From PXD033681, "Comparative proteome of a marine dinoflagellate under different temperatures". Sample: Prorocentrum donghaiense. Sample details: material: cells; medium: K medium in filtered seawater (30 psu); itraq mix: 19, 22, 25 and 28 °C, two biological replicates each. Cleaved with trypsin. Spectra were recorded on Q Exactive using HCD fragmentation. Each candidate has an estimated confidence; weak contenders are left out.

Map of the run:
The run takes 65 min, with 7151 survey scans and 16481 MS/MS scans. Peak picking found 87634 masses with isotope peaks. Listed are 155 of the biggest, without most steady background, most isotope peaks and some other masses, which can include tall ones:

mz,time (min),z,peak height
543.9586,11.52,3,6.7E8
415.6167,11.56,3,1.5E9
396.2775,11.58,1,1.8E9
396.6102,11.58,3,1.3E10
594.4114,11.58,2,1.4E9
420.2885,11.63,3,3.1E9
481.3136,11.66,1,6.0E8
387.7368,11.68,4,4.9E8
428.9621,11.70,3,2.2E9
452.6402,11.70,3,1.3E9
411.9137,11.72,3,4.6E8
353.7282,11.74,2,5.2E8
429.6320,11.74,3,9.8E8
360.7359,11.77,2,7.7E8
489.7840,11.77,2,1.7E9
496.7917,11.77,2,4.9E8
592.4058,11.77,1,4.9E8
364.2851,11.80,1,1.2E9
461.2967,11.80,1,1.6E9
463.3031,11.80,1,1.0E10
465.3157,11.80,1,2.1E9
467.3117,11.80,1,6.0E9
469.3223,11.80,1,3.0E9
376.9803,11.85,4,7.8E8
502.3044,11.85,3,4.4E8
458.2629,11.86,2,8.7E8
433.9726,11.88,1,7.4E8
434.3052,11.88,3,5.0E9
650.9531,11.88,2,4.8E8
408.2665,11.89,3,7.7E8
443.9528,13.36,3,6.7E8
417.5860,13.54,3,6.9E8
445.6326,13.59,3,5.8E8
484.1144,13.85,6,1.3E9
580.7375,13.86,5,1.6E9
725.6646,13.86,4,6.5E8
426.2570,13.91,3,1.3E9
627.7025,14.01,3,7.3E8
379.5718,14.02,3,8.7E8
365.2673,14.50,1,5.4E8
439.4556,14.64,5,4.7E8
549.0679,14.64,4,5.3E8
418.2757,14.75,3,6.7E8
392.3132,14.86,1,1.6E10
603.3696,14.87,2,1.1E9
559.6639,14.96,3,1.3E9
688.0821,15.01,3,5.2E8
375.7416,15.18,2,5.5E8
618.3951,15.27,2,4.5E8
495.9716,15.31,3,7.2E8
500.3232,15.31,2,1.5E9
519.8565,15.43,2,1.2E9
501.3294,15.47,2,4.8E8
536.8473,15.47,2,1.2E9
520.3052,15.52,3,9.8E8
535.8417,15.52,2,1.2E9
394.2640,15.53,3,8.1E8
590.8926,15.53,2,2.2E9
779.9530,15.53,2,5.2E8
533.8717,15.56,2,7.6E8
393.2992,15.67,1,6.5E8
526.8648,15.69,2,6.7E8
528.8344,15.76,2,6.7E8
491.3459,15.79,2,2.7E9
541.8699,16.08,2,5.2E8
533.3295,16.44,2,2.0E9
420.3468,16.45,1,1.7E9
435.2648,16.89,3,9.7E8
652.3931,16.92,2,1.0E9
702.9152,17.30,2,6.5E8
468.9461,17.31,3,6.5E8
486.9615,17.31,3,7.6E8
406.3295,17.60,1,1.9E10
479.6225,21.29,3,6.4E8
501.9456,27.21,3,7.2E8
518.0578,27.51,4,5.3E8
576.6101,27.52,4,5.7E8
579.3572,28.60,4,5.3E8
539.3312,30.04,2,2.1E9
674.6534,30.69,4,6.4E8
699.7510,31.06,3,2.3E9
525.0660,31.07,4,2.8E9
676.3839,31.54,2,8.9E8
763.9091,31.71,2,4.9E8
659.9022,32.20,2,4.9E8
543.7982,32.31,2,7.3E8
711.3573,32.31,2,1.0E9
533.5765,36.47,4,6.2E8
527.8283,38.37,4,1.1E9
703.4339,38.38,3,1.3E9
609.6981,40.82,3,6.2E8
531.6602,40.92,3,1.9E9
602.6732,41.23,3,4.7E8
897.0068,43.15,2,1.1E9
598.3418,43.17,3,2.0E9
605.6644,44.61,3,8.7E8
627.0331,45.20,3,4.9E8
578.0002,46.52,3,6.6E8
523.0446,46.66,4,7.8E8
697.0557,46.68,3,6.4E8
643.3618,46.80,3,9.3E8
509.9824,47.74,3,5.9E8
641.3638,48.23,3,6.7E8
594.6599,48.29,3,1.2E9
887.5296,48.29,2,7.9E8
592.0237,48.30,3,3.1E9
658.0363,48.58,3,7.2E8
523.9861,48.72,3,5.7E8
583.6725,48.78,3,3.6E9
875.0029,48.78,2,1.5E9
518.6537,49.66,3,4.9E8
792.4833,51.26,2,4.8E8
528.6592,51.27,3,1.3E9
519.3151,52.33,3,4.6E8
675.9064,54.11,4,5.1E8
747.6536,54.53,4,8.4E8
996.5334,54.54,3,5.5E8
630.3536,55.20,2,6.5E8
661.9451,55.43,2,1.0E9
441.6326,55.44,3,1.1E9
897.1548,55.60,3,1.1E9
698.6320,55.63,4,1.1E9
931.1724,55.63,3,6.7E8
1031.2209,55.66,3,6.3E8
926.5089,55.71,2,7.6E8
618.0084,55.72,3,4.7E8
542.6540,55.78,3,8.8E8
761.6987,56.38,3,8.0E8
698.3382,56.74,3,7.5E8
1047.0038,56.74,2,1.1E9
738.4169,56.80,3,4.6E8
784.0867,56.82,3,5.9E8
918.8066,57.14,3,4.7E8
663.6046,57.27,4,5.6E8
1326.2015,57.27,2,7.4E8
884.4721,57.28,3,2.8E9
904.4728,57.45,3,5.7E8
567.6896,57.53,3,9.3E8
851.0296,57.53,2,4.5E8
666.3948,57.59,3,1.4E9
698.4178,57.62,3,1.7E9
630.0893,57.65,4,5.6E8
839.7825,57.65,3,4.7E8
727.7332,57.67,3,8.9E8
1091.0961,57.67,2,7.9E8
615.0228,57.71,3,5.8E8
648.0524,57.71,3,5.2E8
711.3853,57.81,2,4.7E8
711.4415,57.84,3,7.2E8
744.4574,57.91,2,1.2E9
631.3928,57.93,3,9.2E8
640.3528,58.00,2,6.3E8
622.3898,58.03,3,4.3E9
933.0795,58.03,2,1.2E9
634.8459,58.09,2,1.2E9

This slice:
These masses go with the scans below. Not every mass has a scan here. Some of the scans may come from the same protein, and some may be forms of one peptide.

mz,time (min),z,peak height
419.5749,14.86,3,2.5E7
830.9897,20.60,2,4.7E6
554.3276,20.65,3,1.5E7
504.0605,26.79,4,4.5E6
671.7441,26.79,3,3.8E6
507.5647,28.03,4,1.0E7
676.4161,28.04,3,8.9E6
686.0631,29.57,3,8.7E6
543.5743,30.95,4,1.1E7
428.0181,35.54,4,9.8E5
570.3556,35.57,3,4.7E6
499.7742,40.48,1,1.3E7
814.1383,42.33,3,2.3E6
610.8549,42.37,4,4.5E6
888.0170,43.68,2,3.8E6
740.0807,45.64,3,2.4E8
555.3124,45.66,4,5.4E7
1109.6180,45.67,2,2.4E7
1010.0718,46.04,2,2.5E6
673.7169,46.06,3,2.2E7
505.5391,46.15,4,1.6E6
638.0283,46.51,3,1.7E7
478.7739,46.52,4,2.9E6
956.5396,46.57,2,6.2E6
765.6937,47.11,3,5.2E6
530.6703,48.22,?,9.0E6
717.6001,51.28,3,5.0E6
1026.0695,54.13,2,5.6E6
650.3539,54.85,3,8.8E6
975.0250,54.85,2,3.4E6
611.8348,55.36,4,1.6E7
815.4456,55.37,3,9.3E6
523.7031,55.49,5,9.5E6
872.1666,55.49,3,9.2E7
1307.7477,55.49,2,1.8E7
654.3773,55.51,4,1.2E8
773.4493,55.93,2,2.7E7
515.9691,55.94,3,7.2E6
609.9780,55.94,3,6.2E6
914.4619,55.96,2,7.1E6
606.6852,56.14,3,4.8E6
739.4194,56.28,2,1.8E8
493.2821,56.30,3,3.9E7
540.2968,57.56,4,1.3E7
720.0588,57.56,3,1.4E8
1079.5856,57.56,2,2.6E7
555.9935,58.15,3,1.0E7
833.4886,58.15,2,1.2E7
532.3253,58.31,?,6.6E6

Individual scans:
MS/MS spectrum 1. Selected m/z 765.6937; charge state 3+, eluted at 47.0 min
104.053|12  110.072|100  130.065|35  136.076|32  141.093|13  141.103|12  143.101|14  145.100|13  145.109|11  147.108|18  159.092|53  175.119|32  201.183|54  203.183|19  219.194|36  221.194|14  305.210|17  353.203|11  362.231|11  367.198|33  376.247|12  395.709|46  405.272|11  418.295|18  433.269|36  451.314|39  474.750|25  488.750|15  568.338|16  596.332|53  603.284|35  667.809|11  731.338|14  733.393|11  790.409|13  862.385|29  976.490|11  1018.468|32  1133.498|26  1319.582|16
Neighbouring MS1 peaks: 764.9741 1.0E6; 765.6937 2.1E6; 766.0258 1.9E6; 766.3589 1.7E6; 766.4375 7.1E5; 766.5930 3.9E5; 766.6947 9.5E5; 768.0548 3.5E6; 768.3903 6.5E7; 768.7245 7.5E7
Ion assignments:
  175.119 y1
  603.284 y6
  731.338 y7
  862.385 y8
  1018.468 y10
  1133.498 y11
  1319.582 y12
  362.231 b1
  433.269 b2
  596.332 b3
  733.393 b4
  367.198 b4^2+
  790.409 b5
  395.709 b5^2+
  976.490 b6
  488.750 b6^2+
  667.809 b9^2+
  405.272 a2
  568.338 a3
  104.053 imm M
  110.072 imm H
  136.076 imm Y
  159.092 imm W
  305.210 intact tag
Candidates, best first:
1. [+304.2054]-GAYHGWWDGVMQGAGNER (confidence 99%)

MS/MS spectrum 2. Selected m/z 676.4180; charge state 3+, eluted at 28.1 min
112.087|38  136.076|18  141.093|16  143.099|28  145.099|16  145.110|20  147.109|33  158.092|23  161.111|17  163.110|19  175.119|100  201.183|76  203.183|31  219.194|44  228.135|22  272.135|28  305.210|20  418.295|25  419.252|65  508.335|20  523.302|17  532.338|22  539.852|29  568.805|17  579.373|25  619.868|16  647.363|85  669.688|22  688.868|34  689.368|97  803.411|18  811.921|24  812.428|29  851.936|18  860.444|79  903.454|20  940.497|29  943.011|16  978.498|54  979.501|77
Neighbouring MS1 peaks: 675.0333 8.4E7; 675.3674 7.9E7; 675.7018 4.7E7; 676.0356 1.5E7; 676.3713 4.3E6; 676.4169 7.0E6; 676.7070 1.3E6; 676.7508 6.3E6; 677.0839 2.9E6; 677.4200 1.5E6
Ion assignments:
  508.335 y2
  579.373 y3
  418.295 b1
  539.852 b4^2+
  619.868 b5^2+
  305.210 intact tag
Candidates, best first:
1. [+304.2054]-LK[+304.2054]IDC[+57.0215]PIAGK[+304.2054] (confidence 90%)

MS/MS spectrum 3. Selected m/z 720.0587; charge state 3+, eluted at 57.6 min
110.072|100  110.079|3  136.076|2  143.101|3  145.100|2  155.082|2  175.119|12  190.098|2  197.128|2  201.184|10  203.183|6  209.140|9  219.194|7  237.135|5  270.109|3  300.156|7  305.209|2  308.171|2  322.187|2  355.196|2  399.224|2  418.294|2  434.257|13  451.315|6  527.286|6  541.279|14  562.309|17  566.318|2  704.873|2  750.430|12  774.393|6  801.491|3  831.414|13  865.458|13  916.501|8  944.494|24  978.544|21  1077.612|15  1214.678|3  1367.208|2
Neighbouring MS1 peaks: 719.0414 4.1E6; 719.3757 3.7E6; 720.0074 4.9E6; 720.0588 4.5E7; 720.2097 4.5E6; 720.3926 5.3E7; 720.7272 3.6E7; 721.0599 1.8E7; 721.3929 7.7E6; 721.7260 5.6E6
Ion assignments:
  175.119 y1
  322.187 y2
  566.318 y4
  750.430 y6
  865.458 y7
  978.544 y8
  1077.612 y9
  1214.678 y10
  434.257 b1
  562.309 b2
  774.393 b4
  831.414 b5
  944.494 b6
  541.279 b7^2+
  704.873 b10^2+
  916.501 a6
  209.140 int HV-CO
  237.135 int HV
  270.109 int PDG
  300.156 int IDA
  308.171 int GLH
  399.224 int VIDA
  110.072 imm H
Candidates, best first:
1. [+304.2054]-EQPDGLHVIDAIMIFR (confidence 99%)

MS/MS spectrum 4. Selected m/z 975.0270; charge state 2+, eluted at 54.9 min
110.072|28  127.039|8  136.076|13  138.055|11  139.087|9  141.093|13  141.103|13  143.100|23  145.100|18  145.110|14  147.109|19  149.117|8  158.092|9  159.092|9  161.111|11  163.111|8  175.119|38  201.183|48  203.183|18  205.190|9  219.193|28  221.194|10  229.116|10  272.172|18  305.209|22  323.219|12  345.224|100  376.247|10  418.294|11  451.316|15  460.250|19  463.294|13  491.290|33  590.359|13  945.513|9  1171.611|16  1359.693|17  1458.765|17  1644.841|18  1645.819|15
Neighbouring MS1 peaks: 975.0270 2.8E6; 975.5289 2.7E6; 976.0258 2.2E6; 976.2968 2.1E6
Ion assignments:
  175.119 y1
  345.224 y3
  460.250 y4
  945.513 y9
  1171.611 y11
  1359.693 y13
  1458.765 y14
  491.290 b1
  590.359 b2
  158.092 y1-NH3
  463.294 a1
  159.092 imm W
Candidates, best first:
1. [+304.2054]-WVTSPEAPAVFN[+0.9840]GLR (confidence 99%)

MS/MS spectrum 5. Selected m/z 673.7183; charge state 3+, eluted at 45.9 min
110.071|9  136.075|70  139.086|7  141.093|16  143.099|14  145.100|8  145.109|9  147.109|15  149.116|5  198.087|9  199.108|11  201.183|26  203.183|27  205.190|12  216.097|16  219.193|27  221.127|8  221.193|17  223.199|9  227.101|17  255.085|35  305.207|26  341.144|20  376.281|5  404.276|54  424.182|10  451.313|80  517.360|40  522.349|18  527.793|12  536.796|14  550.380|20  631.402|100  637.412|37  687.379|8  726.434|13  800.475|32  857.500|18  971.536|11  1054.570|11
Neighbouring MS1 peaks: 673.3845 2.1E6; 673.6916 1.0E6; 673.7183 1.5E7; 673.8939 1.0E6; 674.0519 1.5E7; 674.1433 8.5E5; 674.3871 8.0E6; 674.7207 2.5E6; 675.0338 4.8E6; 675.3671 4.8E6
Ion assignments:
  451.313 y1
  550.380 y2
  637.412 y3
  800.475 y4
  404.276 b1
  517.360 b2
  631.402 b3
  857.500 b5
  971.536 b6
  1054.570 b7-H2O
  376.281 a1
  198.087 int NT-H2O
  199.108 int PE-CO
  216.097 int NT
  227.101 int PE
  341.144 int NPE
  136.075 imm Y
  305.207 intact tag
Candidates, best first:
1. [+304.2054]-VINPENTFYSVK[+304.2054] (confidence 99%)

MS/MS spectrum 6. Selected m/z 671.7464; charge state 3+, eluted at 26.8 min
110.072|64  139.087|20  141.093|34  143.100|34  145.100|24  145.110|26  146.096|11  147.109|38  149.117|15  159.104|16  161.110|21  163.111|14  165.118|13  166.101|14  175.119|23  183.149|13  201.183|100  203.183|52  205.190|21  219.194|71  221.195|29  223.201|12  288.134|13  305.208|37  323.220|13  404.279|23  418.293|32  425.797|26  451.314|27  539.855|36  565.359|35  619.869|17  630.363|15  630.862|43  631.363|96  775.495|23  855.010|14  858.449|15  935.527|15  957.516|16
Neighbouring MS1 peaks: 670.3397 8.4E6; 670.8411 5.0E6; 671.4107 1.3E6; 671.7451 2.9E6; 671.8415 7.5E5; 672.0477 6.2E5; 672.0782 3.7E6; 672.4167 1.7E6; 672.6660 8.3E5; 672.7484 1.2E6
Ion assignments:
  451.314 y1
  565.359 y3
  775.495 y5
  935.527 y6
  418.293 b1
  425.797 b2^2+
  539.855 b4^2+
  619.869 b5^2+
  305.208 intact tag
Candidates, best first:
1. [+304.2054]-LK[+304.2054]IDC[+57.0215]PIGGK[+304.2054] (confidence 99%)

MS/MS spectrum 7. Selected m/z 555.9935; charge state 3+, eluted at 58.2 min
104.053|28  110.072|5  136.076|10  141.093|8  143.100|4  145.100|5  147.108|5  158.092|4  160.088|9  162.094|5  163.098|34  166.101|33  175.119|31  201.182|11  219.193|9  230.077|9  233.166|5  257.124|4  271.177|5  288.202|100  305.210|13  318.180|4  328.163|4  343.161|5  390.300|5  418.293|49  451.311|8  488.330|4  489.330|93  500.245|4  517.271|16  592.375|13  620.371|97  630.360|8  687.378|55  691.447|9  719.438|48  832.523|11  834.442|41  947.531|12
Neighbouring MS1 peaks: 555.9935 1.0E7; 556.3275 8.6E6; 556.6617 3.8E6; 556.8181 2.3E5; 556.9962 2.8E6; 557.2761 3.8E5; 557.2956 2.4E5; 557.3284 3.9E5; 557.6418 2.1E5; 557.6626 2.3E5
Ion assignments:
  175.119 y1
  288.202 y2
  517.271 y4
  630.360 y5
  687.378 y6
  834.442 y7
  947.531 y8
  418.293 b1
  489.330 b2
  620.371 b3
  719.438 b4
  832.523 b5
  158.092 y1-NH3
  271.177 y2-NH3
  500.245 y4-NH3
  390.300 a1
  592.375 a3
  691.447 a4
  230.077 int ND
  318.180 int LFG
  343.161 int IND
  104.053 imm M
  305.210 intact tag
Candidates, best first:
1. [+304.2054]-IAMVLFGINDIR (confidence 99%)

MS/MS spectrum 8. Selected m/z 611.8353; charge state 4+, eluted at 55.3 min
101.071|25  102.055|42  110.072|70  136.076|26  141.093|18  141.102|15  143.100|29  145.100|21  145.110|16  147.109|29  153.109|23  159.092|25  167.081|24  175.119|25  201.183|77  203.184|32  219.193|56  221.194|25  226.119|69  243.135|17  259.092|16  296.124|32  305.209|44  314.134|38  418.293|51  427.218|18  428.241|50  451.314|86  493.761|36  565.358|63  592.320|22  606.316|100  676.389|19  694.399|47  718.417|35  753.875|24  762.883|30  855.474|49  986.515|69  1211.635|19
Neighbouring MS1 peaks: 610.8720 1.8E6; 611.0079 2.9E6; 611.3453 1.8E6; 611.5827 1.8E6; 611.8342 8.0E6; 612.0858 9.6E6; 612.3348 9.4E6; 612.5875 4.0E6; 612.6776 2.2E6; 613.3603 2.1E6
Ion assignments:
  451.314 y1
  565.358 y2
  694.399 y3
  418.293 b1
  718.417 b3
  855.474 b4
  428.241 b4^2+
  986.515 b5
  493.761 b5^2+
  1211.635 b7
  606.316 b7^2+
  762.883 b10^2+
  676.389 y3-H2O
  753.875 b10-H2O^2+
  226.119 int PQ
  243.135 int EL
  296.124 int PSE-H2O
  314.134 int PSE
  427.218 int PSEL
  101.071 imm Q
  102.055 imm E
  110.072 imm H
  159.092 imm W
  305.209 intact tag
Candidates, best first:
1. [+304.2054]-LWNHMPQPSELLENK[+304.2054] (confidence 99%)

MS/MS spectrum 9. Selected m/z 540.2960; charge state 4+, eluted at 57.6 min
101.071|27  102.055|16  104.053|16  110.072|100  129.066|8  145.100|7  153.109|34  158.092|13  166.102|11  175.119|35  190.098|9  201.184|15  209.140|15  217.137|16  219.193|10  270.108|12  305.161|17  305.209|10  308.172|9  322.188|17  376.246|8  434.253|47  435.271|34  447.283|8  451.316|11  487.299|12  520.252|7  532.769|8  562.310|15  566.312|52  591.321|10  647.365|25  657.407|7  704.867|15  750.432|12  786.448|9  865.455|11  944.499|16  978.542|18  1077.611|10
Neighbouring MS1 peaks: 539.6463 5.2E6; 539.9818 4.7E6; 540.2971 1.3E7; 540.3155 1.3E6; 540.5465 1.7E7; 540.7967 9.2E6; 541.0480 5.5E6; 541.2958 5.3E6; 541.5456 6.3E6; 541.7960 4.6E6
Same neutral mass as scan 3, in a different charge state and at about the same time. Shared peaks include scan 3's b10^2+, y1, y2, y4, y6, y7, y8 and y9.
Ion assignments:
  175.119 y1
  322.188 y2
  435.271 y3
  566.312 y4
  750.432 y6
  865.455 y7
  978.542 y8
  1077.611 y9
  434.253 b1
  562.310 b2
  944.499 b6
  647.365 b9^2+
  704.867 b10^2+
  158.092 y1-NH3
  305.161 y2-NH3
  532.769 b7-NH3^2+
  270.108 int PDG
  308.172 int GLH
  520.252 int PDGLH
  101.071 imm Q
  102.055 imm E
  104.053 imm M
  110.072 imm H
  305.209 intact tag
Candidates, best first:
1. [+304.2054]-EQPDGLHVIDAIMIFR (confidence 99%)

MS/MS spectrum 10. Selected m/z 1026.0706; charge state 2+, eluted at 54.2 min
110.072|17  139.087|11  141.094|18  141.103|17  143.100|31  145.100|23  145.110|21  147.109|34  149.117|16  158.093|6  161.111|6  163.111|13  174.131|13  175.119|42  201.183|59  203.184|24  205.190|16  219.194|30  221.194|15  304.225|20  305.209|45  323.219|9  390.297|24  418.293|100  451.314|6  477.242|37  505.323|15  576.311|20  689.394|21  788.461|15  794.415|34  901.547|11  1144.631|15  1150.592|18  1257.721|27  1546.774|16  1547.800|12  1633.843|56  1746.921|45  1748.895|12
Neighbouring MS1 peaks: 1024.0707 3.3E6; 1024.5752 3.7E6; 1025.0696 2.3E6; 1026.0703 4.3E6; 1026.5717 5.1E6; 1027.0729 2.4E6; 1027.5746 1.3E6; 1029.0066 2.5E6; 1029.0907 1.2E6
Ion assignments:
  175.119 y1
  477.242 y5
  576.311 y6
  689.394 y7
  788.461 y8
  901.547 y9
  1144.631 y11
  1257.721 y12
  1633.843 y16
  418.293 b1
  505.323 b2
  794.415 b5
  1150.592 b8
  158.093 y1-NH3
  390.297 a1
Candidates, best first:
1. [+304.2054]-LSSSDINEIVLVGGSTR (confidence 55%)
2. [+304.2054]-ISSSDINEIVLVGGSTR (confidence 40%)

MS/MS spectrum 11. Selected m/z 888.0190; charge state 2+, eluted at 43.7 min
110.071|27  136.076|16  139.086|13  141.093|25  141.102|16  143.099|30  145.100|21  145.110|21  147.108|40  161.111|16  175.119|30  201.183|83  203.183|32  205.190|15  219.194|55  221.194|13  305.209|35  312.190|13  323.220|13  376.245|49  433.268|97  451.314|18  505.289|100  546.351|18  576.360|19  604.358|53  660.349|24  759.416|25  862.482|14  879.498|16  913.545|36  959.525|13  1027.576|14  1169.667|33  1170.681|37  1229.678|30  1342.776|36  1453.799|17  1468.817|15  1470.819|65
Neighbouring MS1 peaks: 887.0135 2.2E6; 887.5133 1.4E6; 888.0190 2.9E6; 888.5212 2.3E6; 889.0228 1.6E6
Ion assignments:
  175.119 y1
  913.545 y9
  1027.576 y10
  1229.678 y12
  1342.776 y13
  433.268 b1
  546.351 b2
  862.482 b5
  959.525 b6
  505.289 y10-H2O^2+
  879.498 precursor-NH3^2+
  305.209 intact tag
Candidates, best first:
1. [+304.2054]-QITTNPTGILGTVR (confidence 90%)

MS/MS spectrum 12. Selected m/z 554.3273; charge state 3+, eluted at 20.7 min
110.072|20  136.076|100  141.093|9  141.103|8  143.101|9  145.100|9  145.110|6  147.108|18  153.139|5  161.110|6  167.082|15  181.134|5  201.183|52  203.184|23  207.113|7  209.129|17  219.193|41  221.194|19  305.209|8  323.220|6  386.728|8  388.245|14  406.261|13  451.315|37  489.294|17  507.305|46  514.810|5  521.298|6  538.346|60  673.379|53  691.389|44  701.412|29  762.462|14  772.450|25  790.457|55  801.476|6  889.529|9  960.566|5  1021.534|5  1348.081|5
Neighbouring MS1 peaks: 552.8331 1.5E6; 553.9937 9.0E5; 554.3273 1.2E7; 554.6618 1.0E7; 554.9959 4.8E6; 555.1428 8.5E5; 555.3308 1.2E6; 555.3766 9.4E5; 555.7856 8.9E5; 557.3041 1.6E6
Ion assignments:
  451.315 y1
  538.346 y2
  701.412 y3
  772.450 y4
  386.728 y4^2+
  406.261 b1
  507.305 b2
  691.389 b4
  790.457 b5
  889.529 b6
  960.566 b7
  489.294 b2-H2O
  673.379 b4-H2O
  762.462 a5
  136.076 imm Y
  305.209 intact tag
Candidates, best first:
1. [+304.2054]-TTPSVVAYSK[+304.2054] (confidence 99%)

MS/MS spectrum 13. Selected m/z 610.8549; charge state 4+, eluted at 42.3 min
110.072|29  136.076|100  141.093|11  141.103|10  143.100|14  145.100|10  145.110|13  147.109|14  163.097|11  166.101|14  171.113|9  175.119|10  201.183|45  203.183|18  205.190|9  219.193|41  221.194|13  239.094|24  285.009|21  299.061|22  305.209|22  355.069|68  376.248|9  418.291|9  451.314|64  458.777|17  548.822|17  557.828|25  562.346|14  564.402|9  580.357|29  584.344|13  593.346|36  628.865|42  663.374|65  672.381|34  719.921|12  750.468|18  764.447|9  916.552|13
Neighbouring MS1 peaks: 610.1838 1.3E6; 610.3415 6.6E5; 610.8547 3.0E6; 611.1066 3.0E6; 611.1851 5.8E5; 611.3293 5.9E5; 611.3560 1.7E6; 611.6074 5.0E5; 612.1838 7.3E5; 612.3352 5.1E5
Ion assignments:
  451.314 y1
  580.357 y2
  750.468 y4
  916.552 b5
  458.777 b5^2+
  557.828 b7^2+
  593.346 b8^2+
  628.865 b9^2+
  672.381 b10^2+
  764.447 b12^2+
  562.346 y2-H2O
  548.822 b7-H2O^2+
  584.344 b8-H2O^2+
  663.374 b10-H2O^2+
  719.921 b11-H2O^2+
  171.113 int GL
  136.076 imm Y
  305.209 intact tag
Candidates, best first:
1. [+304.2054]-RIVNEPTAASLAYGLEK[+304.2054] (confidence 99%)

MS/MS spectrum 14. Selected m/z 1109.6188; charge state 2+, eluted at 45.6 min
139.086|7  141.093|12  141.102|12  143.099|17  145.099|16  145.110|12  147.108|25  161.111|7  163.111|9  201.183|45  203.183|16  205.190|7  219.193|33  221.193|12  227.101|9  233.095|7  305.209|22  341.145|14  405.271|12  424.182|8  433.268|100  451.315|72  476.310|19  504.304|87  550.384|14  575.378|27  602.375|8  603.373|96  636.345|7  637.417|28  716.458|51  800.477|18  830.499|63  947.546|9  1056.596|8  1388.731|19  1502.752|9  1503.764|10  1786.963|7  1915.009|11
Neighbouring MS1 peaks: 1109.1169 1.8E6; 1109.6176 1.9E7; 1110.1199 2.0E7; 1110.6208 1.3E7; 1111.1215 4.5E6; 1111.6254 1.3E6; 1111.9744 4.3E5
Relative to scan 5, the neutral mass is about 199.09 Da heavier. The peaks in common include scan 5's y1, y2, y3 and y4. Shifted by that mass: scan 5's b1 to 603.373 (b3 here), b2 to 716.458 (b4 here), b3 to 830.499 (b5 here), b5 to 1056.596 (b7 here).
Ion assignments:
  451.315 y1
  550.384 y2
  637.417 y3
  800.477 y4
  947.546 y5
  1388.731 y9
  433.268 b1
  504.304 b2
  603.373 b3
  716.458 b4
  830.499 b5
  1056.596 b7
  405.271 a1
  476.310 a2
  575.378 a3
  227.101 int PE
  341.145 int NPE
  305.209 intact tag
Candidates, best first:
1. [+304.2054]-QAVINPENTFYSVK[+304.2054] (confidence 99%)

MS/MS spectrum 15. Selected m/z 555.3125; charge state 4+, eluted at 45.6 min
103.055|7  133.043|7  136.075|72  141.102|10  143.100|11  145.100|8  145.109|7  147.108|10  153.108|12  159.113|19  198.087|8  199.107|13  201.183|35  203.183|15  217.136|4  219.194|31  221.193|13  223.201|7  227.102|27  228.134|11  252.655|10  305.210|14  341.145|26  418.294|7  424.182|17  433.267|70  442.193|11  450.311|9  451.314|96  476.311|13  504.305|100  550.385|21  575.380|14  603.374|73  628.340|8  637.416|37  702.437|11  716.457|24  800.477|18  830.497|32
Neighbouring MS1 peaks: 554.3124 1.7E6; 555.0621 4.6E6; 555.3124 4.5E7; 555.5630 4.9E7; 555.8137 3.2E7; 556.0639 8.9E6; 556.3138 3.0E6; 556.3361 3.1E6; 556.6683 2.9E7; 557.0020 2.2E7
The same neutral mass as scan 14, at another charge and at about the same time. Recurring here: scan 14's b2, b3, b4, b5, y1, y2, y3 and y4.
Ion assignments:
  451.314 y1
  550.385 y2
  637.416 y3
  800.477 y4
  433.267 b1
  504.305 b2
  603.374 b3
  716.457 b4
  830.497 b5
  476.311 a2
  575.380 a3
  199.107 int PE-CO
  227.102 int PE
  228.134 int IN
  341.145 int NPE
  442.193 int PENT
  136.075 imm Y
  305.210 intact tag
Candidates, best first:
1. [+304.2054]-QAVINPENTFYSVK[+304.2054] (confidence 99%)

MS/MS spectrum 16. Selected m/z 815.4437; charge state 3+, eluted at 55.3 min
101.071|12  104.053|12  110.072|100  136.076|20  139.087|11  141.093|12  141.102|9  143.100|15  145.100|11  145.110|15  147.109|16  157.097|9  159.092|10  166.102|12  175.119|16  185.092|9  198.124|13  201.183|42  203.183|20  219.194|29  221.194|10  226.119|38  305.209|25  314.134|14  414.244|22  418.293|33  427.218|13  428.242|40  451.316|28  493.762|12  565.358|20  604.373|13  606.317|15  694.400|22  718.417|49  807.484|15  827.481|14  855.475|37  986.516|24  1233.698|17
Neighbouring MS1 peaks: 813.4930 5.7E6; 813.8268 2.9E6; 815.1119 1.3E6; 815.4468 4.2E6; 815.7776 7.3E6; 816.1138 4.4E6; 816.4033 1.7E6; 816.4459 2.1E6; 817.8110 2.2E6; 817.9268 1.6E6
Same neutral mass as scan 8, in a different charge state and at about the same time. Shared peaks include scan 8's b4, b4^2+, b5, b5^2+, b7^2+, y1, y2 and y3.
Ion assignments:
  451.316 y1
  565.358 y2
  694.400 y3
  807.484 y4
  1233.698 y8
  418.293 b1
  604.373 b2
  718.417 b3
  855.475 b4
  428.242 b4^2+
  986.516 b5
  493.762 b5^2+
  606.317 b7^2+
  827.481 a4
  157.097 int PS-CO
  185.092 int PS
  198.124 int PQ-CO
  226.119 int PQ
  314.134 int PSE
  427.218 int PSEL
  101.071 imm Q
  104.053 imm M
  110.072 imm H
  159.092 imm W
  305.209 intact tag
Candidates, best first:
1. [+304.2054]-LWNHMPQPSELLENK[+304.2054] (confidence 99%)

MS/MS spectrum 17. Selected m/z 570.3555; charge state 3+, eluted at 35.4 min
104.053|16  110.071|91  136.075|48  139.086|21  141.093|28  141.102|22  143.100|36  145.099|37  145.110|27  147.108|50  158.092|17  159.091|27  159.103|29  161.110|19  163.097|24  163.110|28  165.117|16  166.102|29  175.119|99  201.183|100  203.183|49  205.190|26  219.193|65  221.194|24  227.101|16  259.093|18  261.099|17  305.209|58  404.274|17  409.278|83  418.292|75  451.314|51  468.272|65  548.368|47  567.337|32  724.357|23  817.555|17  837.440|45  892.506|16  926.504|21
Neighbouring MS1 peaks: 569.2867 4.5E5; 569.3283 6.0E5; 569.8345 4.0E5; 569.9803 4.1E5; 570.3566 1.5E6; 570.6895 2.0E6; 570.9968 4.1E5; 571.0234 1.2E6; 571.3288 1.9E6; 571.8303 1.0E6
Ion assignments:
  451.314 y1
  548.368 y2
  817.555 y4
  409.278 y4^2+
  468.272 b1
  567.337 b2
  892.506 b5
  136.075 imm Y
  305.209 intact tag
Candidates, best first:
1. [+304.2054]-YVPLDLRPK[+304.2054] (confidence 99%)

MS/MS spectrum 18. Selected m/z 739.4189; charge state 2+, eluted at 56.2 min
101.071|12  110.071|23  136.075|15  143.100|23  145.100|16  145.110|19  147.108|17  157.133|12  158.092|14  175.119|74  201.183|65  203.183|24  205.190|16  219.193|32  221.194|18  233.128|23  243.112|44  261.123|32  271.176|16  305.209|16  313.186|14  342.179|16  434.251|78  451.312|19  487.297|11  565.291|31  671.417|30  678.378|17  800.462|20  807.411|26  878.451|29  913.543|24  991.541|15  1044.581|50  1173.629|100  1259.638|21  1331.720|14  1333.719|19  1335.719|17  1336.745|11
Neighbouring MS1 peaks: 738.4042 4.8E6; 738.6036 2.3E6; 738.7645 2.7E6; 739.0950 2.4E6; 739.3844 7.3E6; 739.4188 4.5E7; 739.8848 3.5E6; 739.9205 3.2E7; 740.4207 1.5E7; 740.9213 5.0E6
Ion assignments:
  175.119 y1
  487.297 y4
  671.417 y6
  800.462 y7
  913.543 y8
  1044.581 y9
  434.251 b1
  565.291 b2
  678.378 b3
  807.411 b4
  878.451 b5
  991.541 b6
  158.092 y1-NH3
  271.176 y2-NH3
  313.186 int AIQ
  101.071 imm Q
  305.209 intact tag
Candidates, best first:
1. [+304.2054]-EMLEAIQALR (confidence 99%)

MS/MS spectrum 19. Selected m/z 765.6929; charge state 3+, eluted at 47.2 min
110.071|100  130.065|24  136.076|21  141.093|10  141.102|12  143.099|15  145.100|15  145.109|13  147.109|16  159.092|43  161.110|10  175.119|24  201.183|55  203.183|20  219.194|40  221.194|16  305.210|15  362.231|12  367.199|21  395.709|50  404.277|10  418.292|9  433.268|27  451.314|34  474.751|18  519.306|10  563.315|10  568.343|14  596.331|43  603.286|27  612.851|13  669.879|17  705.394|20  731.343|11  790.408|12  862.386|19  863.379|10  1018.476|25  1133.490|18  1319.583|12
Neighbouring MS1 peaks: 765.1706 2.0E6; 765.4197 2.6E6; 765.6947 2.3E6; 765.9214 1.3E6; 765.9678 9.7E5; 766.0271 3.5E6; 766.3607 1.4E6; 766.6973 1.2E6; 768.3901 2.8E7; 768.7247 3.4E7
The same precursor as scan 1 and at about the same time. The peaks in common include that scan's b5^2+, y1, y6, y7, y8, y10, y11 and y12.
Ion assignments:
  175.119 y1
  603.286 y6
  731.343 y7
  862.386 y8
  1018.476 y10
  1133.490 y11
  1319.583 y12
  362.231 b1
  433.268 b2
  596.331 b3
  367.199 b4^2+
  790.408 b5
  395.709 b5^2+
  568.343 a3
  110.071 imm H
  136.076 imm Y
  159.092 imm W
  305.210 intact tag
Candidates, best first:
1. [+304.2054]-GAYHGWWDGVMQGAGNER (confidence 99%)

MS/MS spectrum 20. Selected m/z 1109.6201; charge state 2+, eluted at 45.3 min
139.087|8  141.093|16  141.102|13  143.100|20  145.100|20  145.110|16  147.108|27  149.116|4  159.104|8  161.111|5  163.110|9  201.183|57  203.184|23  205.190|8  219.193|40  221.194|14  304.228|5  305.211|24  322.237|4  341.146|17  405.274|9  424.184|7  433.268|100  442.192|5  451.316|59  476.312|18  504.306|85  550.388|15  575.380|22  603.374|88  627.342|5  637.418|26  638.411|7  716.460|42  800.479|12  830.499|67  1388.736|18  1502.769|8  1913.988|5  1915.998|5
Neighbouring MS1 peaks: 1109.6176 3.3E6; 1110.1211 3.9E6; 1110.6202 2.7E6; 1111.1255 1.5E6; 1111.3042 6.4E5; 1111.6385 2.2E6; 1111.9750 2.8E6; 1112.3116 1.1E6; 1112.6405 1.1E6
Same precursor as scan 14 and at about the same time. Shared peaks include scan 14's b3, b4, b5, y1, y2, y3, y4 and y9.
Ion assignments:
  451.316 y1
  550.388 y2
  637.418 y3
  800.479 y4
  1388.736 y9
  1502.769 y10
  433.268 b1
  504.306 b2
  603.374 b3
  716.460 b4
  830.499 b5
  405.274 a1
  476.312 a2
  575.380 a3
  341.146 int NPE
  442.192 int PENT
  305.211 intact tag
Candidates, best first:
1. [+304.2054]-QAVINPENTFYSVK[+304.2054] (confidence 99%)

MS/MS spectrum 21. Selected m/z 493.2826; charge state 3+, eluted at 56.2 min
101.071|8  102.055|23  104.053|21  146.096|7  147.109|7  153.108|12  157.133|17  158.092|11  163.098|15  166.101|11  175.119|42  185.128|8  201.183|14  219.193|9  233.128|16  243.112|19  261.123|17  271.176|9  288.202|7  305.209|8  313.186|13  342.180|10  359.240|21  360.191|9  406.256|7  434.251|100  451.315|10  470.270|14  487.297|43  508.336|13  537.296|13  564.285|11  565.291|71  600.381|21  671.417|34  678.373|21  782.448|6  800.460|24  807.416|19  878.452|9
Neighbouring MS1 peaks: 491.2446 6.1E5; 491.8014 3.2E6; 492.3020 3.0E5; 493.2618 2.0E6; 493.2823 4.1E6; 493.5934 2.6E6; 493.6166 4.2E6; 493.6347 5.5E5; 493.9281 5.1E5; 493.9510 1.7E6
Same neutral mass as scan 18, at another charge and at about the same time. The peaks in common include scan 18's b2, b3, b4, b5, y1, y4, y6 and y7.
Ion assignments:
  175.119 y1
  288.202 y2
  359.240 y3
  487.297 y4
  600.381 y5
  671.417 y6
  800.460 y7
  434.251 b1
  565.291 b2
  678.373 b3
  807.416 b4
  878.452 b5
  158.092 y1-NH3
  271.176 y2-NH3
  470.270 y4-NH3
  782.448 y7-H2O
  406.256 a1
  537.296 a2
  157.133 int AI-CO
  185.128 int AI
  313.186 int AIQ
  101.071 imm Q
  102.055 imm E
  104.053 imm M
  305.209 intact tag
Candidates, best first:
1. [+304.2054]-EMLEAIQALR (confidence 99%)

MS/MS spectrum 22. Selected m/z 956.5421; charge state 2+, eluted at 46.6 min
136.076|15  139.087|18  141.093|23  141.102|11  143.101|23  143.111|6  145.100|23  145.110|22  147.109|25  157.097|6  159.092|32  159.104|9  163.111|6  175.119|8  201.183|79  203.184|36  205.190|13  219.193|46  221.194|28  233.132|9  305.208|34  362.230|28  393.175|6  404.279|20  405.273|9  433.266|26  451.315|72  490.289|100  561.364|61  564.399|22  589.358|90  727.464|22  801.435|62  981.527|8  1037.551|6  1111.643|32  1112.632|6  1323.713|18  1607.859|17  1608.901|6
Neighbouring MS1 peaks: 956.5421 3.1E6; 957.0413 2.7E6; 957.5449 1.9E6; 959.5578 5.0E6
Ion assignments:
  451.315 y1
  564.399 y2
  727.464 y3
  1111.643 y6
  1323.713 y8
  362.230 b1
  433.266 b2
  490.289 b3
  589.358 b4
  801.435 b6
  981.527 b8-H2O
  405.273 a2
  561.364 a4
  157.097 int GV
  136.076 imm Y
  159.092 imm W
  305.208 intact tag
Candidates, best first:
1. [+304.2054]-GAGVPDPTWYIK[+304.2054] (confidence 99%)

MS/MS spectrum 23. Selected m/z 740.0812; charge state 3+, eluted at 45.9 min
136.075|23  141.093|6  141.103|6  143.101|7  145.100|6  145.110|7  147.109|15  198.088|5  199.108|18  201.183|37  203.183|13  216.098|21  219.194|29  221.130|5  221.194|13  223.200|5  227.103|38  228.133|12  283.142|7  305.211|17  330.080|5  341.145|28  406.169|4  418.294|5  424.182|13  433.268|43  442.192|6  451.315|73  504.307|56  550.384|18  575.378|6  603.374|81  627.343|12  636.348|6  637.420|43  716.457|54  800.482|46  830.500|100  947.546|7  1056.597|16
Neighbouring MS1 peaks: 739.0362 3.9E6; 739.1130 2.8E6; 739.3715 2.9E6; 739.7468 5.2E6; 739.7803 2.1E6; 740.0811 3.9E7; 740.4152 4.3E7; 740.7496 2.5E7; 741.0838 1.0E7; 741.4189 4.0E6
The same neutral mass as scan 15, at another charge and at about the same time. Shared peaks include that scan's b2, b3, b4, b5, y1, y2, y3 and y4.
Ion assignments:
  451.315 y1
  550.384 y2
  637.420 y3
  800.482 y4
  947.546 y5
  433.268 b1
  504.307 b2
  603.374 b3
  716.457 b4
  830.500 b5
  1056.597 b7
  575.378 a3
  198.088 int NT-H2O
  199.108 int PE-CO
  216.098 int NT
  227.103 int PE
  228.133 int IN
  341.145 int NPE
  442.192 int PENT
  136.075 imm Y
  305.211 intact tag
Candidates, best first:
1. [+304.2054]-QAVINPENTFYSVK[+304.2054] (confidence 99%)

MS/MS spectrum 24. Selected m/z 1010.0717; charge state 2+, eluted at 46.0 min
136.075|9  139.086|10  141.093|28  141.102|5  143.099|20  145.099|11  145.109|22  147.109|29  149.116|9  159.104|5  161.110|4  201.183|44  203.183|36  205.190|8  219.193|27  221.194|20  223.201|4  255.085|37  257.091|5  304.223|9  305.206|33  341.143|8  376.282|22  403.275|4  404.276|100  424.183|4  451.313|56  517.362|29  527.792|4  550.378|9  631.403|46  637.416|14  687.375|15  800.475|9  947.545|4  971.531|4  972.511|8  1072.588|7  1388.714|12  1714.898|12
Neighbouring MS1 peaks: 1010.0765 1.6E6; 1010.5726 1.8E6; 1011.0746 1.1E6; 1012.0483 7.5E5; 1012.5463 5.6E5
The same neutral mass as scan 5, at another charge and at about the same time. Recurring here: that scan's b1, b2, b3, b6, y1, y2, y3 and y4.
Ion assignments:
  451.313 y1
  550.378 y2
  637.416 y3
  800.475 y4
  947.545 y5
  1388.714 y9
  404.276 b1
  517.362 b2
  631.403 b3
  971.531 b6
  1072.588 b7
  376.282 a1
  341.143 int NPE
  136.075 imm Y
Candidates, best first:
1. [+304.2054]-VINPENTFYSVK[+304.2054] (confidence 99%)

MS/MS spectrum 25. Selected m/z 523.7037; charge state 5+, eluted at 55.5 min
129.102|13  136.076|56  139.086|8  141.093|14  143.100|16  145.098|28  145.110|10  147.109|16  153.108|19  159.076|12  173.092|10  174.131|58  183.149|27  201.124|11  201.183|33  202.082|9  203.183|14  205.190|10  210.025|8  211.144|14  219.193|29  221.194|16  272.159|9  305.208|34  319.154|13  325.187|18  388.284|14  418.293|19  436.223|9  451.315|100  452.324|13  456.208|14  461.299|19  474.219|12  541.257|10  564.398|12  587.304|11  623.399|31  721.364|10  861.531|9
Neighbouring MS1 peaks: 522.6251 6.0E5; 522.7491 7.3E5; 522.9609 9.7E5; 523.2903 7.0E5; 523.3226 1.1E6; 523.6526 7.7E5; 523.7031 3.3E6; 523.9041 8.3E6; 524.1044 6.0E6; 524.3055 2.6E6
Ion assignments:
  451.315 y1
  623.399 y3
  159.076 b2
  272.159 b3
  474.219 b5
  587.304 b6
  456.208 b5-H2O
  325.187 int PLN
  541.257 int PLNSE
  136.076 imm Y
Candidates, best first:
1. TGLSDLLK[+304.2054]PLNSEYGVTAK[+304.2054] (confidence 90%)

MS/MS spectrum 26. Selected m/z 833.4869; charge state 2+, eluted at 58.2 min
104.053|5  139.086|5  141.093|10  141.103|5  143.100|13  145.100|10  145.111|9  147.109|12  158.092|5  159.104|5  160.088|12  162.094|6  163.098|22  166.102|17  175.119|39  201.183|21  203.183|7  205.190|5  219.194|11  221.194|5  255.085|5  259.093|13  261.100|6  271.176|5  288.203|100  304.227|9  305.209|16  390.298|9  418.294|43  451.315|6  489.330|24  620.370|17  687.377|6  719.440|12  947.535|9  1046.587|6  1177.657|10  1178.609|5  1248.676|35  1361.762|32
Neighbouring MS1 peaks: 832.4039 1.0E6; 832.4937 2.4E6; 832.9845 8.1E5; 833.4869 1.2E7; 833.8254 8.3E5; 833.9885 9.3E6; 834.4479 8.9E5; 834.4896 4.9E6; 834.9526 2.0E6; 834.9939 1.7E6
The same neutral mass as scan 7, in a different charge state and at about the same time. Recurring here: that scan's b1, b2, b3, b4, y1, y2, y6 and y8.
Ion assignments:
  175.119 y1
  288.203 y2
  687.377 y6
  947.535 y8
  1046.587 y9
  1177.657 y10
  1248.676 y11
  418.294 b1
  489.330 b2
  620.370 b3
  719.440 b4
  158.092 y1-NH3
  271.176 y2-NH3
  1361.762 b10-NH3
  390.298 a1
  104.053 imm M
  305.209 intact tag
Candidates, best first:
1. [+304.2054]-IAMVLFGINDIR (confidence 99%)

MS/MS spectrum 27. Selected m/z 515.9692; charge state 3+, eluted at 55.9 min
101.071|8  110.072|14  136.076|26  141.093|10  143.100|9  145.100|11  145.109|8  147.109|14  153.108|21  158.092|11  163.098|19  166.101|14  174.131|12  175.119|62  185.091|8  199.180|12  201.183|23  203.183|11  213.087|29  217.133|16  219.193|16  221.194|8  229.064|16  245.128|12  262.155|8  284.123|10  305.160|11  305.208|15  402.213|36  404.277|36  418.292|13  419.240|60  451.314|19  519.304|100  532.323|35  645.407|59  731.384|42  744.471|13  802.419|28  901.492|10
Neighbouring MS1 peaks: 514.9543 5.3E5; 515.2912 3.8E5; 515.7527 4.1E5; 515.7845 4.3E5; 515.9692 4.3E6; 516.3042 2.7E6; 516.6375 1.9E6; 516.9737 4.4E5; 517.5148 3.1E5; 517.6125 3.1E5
Ion assignments:
  175.119 y1
  419.240 y3
  532.323 y4
  645.407 y5
  744.471 y6
  404.277 b1
  519.304 b2
  731.384 b4
  802.419 b5
  901.492 b6
  158.092 y1-NH3
  305.160 y2-NH3
  402.213 y3-NH3
  185.091 int DP-CO
  213.087 int DP
  217.133 int PF-CO
  245.128 int PF
  284.123 int PDA
Candidates, best first:
1. [+304.2054]-VDPDAVLIPFR (confidence 99%)

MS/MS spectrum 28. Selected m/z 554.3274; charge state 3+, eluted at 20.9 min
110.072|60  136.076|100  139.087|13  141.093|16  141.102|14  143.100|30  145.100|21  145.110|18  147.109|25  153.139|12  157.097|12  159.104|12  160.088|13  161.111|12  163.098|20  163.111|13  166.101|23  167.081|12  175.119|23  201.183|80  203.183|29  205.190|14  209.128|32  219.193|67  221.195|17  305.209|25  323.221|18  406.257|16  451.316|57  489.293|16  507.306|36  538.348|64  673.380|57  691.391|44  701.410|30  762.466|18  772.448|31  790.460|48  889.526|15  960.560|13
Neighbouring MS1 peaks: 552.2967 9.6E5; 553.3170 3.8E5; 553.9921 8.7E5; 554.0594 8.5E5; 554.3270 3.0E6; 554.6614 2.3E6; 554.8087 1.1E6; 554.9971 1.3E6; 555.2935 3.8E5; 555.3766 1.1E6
Same precursor as scan 12 and at about the same time. Shared peaks include scan 12's b4, b5, b6, b7, y1, y2, y3 and y4.
Ion assignments:
  451.316 y1
  538.348 y2
  701.410 y3
  772.448 y4
  406.257 b1
  507.306 b2
  691.391 b4
  790.460 b5
  889.526 b6
  960.560 b7
  489.293 b2-H2O
  673.380 b4-H2O
  762.466 a5
  136.076 imm Y
  305.209 intact tag
Candidates, best first:
1. [+304.2054]-TTPSVVAYSK[+304.2054] (confidence 99%)

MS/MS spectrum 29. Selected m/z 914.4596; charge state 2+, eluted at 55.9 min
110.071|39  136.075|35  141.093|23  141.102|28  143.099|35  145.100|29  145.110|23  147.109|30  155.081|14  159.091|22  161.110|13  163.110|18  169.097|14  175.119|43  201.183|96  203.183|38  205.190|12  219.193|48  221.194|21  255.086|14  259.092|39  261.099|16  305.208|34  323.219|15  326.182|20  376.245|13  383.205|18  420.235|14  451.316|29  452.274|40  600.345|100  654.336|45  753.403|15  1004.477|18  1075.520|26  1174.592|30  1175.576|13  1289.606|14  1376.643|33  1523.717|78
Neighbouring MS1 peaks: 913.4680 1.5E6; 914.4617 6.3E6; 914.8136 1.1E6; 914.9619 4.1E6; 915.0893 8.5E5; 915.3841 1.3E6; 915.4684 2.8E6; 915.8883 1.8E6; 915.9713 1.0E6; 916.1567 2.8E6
Ion assignments:
  175.119 y1
  600.345 y6
  1004.477 y10
  1075.520 y11
  1174.592 y12
  1289.606 y13
  1376.643 y14
  452.274 b1
  654.336 b3
  753.403 b4
  326.182 y3-NH3
  383.205 y4-NH3
Candidates, best first:
1. [+304.2054]-FSDVASAMDSLGPAR (confidence 99%)

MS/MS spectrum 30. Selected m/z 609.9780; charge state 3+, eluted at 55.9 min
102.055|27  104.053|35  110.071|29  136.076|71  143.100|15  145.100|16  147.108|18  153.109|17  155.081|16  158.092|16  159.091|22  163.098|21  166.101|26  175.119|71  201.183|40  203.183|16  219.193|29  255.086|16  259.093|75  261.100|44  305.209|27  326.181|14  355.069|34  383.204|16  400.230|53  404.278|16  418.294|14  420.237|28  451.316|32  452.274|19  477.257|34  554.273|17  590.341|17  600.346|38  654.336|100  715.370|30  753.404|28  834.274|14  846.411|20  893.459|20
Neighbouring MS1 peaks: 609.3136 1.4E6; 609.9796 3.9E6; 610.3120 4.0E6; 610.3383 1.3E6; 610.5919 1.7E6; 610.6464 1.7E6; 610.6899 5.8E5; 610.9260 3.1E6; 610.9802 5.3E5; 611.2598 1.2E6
Same neutral mass as scan 29, in a different charge state and at about the same time. Recurring here: scan 29's b1, b3, b4, y1 and y6.
Ion assignments:
  175.119 y1
  400.230 y4
  600.346 y6
  715.370 y7
  846.411 y8
  452.274 b1
  654.336 b3
  753.404 b4
  158.092 y1-NH3
  326.181 y3-NH3
  383.204 y4-NH3
  893.459 b6-H2O
  104.053 imm M
  305.209 intact tag
Candidates, best first:
1. [+304.2054]-FSDVASAMDSLGPAR (confidence 99%)

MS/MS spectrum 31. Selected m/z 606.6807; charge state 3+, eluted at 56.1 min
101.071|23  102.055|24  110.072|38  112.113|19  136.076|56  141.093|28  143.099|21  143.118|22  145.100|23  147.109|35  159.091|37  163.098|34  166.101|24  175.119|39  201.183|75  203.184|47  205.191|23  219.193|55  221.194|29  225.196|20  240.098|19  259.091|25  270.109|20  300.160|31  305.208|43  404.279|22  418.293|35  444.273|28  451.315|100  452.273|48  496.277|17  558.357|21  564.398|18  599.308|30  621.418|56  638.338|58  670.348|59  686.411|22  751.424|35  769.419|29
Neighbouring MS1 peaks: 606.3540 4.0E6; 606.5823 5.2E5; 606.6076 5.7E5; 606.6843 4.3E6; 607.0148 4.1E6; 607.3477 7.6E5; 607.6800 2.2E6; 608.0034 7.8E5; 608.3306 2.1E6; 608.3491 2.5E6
Ion assignments:
  451.315 y1
  564.398 y2
  621.418 y3
  452.273 b1
  599.308 b2
  670.348 b3
  769.419 b4
  102.055 imm E
  305.208 intact tag
Candidates, best first:
1. [+304.2054]-FM[+15.9949]AVEQ[+0.9840]AVGLK[+304.2054] (confidence 80%)
2. [+304.2054]-FM[+15.9949]AVEQAVGLK[+304.2054] picked at isotope +1 (confidence 10%)

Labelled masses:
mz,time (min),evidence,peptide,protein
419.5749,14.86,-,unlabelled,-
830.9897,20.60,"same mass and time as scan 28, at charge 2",[+304.2054]-TTPSVVAYSK[+304.2054],Uncharacterized protein (A0ABN9UVS5)
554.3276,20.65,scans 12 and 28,[+304.2054]-TTPSVVAYSK[+304.2054],Uncharacterized protein (A0ABN9UVS5)
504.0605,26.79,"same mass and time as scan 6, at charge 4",[+304.2054]-LK[+304.2054]IDC[+57.0215]PIGGK[+304.2054],a variant or close relative of Uncharacterized protein (A0ABN9UVS5)
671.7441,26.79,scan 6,[+304.2054]-LK[+304.2054]IDC[+57.0215]PIGGK[+304.2054],a variant or close relative of Uncharacterized protein (A0ABN9UVS5)
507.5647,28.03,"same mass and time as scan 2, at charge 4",[+304.2054]-LK[+304.2054]IDC[+57.0215]PIAGK[+304.2054],Uncharacterized protein (A0ABN9UVS5)
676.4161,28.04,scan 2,[+304.2054]-LK[+304.2054]IDC[+57.0215]PIAGK[+304.2054],Uncharacterized protein (A0ABN9UVS5)
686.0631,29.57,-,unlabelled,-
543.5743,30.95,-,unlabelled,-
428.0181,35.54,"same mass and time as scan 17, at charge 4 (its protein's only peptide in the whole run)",[+304.2054]-YVPLDLRPK[+304.2054],60S ribosomal protein L35 (A0ABN9SR29) (rests on one peptide)
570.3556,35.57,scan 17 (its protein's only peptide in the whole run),[+304.2054]-YVPLDLRPK[+304.2054],60S ribosomal protein L35 (A0ABN9SR29) (rests on one peptide)
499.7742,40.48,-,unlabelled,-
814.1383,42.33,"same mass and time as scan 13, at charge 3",[+304.2054]-RIVNEPTAASLAYGLEK[+304.2054],Uncharacterized protein (A0ABN9UVS5)
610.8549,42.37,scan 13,[+304.2054]-RIVNEPTAASLAYGLEK[+304.2054],Uncharacterized protein (A0ABN9UVS5)
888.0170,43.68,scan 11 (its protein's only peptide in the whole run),[+304.2054]-QITTNPTGILGTVR,Uncharacterized protein (A0ABN9S9G2) (rests on one peptide)
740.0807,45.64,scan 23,[+304.2054]-QAVINPENTFYSVK[+304.2054],Uncharacterized protein (A0ABN9UVS5)
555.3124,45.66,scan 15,[+304.2054]-QAVINPENTFYSVK[+304.2054],Uncharacterized protein (A0ABN9UVS5)
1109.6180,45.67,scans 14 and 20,[+304.2054]-QAVINPENTFYSVK[+304.2054],Uncharacterized protein (A0ABN9UVS5)
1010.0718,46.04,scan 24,[+304.2054]-VINPENTFYSVK[+304.2054],Uncharacterized protein (A0ABN9UVS5)
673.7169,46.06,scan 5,[+304.2054]-VINPENTFYSVK[+304.2054],Uncharacterized protein (A0ABN9UVS5)
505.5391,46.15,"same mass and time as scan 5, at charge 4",[+304.2054]-VINPENTFYSVK[+304.2054],Uncharacterized protein (A0ABN9UVS5)
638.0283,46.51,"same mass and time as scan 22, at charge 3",[+304.2054]-GAGVPDPTWYIK[+304.2054],Kinesin motor domain-containing protein (A0ABN9UY18)
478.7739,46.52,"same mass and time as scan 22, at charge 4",[+304.2054]-GAGVPDPTWYIK[+304.2054],Kinesin motor domain-containing protein (A0ABN9UY18)
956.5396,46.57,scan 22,[+304.2054]-GAGVPDPTWYIK[+304.2054],Kinesin motor domain-containing protein (A0ABN9UY18)
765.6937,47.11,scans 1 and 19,[+304.2054]-GAYHGWWDGVMQGAGNER,"Glutamate-1-semialdehyde 2,1-aminomutase (A0ABN9W6U4)"
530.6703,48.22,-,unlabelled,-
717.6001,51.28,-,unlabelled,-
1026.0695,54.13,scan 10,[+304.2054]-LSSSDINEIVLVGGSTR (I or L uncertain),a variant or close relative of Uncharacterized protein (A0ABN9UVS5)
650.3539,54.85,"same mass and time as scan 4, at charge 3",[+304.2054]-WVTSPEAPAVFN[+0.9840]GLR,"Glutamate-1-semialdehyde 2,1-aminomutase (A0ABN9W6U4)"
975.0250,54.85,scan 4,[+304.2054]-WVTSPEAPAVFN[+0.9840]GLR,"Glutamate-1-semialdehyde 2,1-aminomutase (A0ABN9W6U4)"
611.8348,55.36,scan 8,[+304.2054]-LWNHMPQPSELLENK[+304.2054],Eukaryotic translation initiation factor 4E (A0ABN9TS45)
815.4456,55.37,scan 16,[+304.2054]-LWNHMPQPSELLENK[+304.2054],Eukaryotic translation initiation factor 4E (A0ABN9TS45)
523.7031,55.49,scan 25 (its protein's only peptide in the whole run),TGLSDLLK[+304.2054]PLNSEYGVTAK[+304.2054],Photosystem I reaction center subunit IX (A0ABN9X4G8) (rests on one peptide)
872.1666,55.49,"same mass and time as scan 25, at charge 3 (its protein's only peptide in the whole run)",TGLSDLLK[+304.2054]PLNSEYGVTAK[+304.2054],Photosystem I reaction center subunit IX (A0ABN9X4G8) (rests on one peptide)
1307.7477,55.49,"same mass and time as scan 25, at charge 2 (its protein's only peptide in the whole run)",TGLSDLLK[+304.2054]PLNSEYGVTAK[+304.2054],Photosystem I reaction center subunit IX (A0ABN9X4G8) (rests on one peptide)
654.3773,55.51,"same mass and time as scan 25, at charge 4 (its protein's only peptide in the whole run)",TGLSDLLK[+304.2054]PLNSEYGVTAK[+304.2054],Photosystem I reaction center subunit IX (A0ABN9X4G8) (rests on one peptide)
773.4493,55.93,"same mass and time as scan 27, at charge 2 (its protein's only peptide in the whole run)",[+304.2054]-VDPDAVLIPFR,Hexosyltransferase (A0ABN9T1C1) (rests on one peptide)
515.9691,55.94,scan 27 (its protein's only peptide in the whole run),[+304.2054]-VDPDAVLIPFR,Hexosyltransferase (A0ABN9T1C1) (rests on one peptide)
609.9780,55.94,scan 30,[+304.2054]-FSDVASAMDSLGPAR,Kinesin motor domain-containing protein (A0ABN9UY18)
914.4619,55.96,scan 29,[+304.2054]-FSDVASAMDSLGPAR,Kinesin motor domain-containing protein (A0ABN9UY18)
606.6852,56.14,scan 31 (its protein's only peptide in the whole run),[+304.2054]-FM[+15.9949]AVEQ[+0.9840]AVGLK[+304.2054] (uncertain),Solute-binding protein family 3/N-terminal domain-containing protein (A0ABN9WNE2) (rests on one peptide)
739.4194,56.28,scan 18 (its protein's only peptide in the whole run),[+304.2054]-EMLEAIQALR,Uncharacterized protein (A0ABN9TWZ5) (rests on one peptide)
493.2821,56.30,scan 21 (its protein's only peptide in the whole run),[+304.2054]-EMLEAIQALR,Uncharacterized protein (A0ABN9TWZ5) (rests on one peptide)
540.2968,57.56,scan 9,[+304.2054]-EQPDGLHVIDAIMIFR,Eukaryotic translation initiation factor 4E (A0ABN9TS45)
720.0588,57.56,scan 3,[+304.2054]-EQPDGLHVIDAIMIFR,Eukaryotic translation initiation factor 4E (A0ABN9TS45)
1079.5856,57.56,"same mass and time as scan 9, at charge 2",[+304.2054]-EQPDGLHVIDAIMIFR,Eukaryotic translation initiation factor 4E (A0ABN9TS45)
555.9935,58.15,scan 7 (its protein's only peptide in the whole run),[+304.2054]-IAMVLFGINDIR,FDX-ACB domain-containing protein (A0ABN9ULJ9) (rests on one peptide)
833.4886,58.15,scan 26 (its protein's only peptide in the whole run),[+304.2054]-IAMVLFGINDIR,FDX-ACB domain-containing protein (A0ABN9ULJ9) (rests on one peptide)
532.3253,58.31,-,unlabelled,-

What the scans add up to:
- Scans 1, 4 and 19: 2 peptides of Glutamate-1-semialdehyde 2,1-aminomutase (PCOR1329_LOCUS64582, A0ABN9W6U4, Prorocentrum cordatum). These scans cover residues 108-125 and 287-301 of its 441 residues.
- Scans 2, 5, 6, 10, 12, 13, 14, 15, 20, 23, 24 and 28: 7 peptides of Uncharacterized protein (PCOR1329_LOCUS51729, A0ABN9UVS5, Prorocentrum cordatum) or of its close relatives.
- Scans 3, 8, 9 and 16: 2 peptides of Eukaryotic translation initiation factor 4E (PCOR1329_LOCUS41803, A0ABN9TS45, Prorocentrum cordatum). These scans cover residues 74-88 and 93-108 of its 226 residues.
- Scans 22, 29 and 30: 2 peptides of Kinesin motor domain-containing protein (PCOR1329_LOCUS52741, A0ABN9UY18, Prorocentrum cordatum). These scans cover residues 1166-1180 and 1278-1289 of its 1369 residues.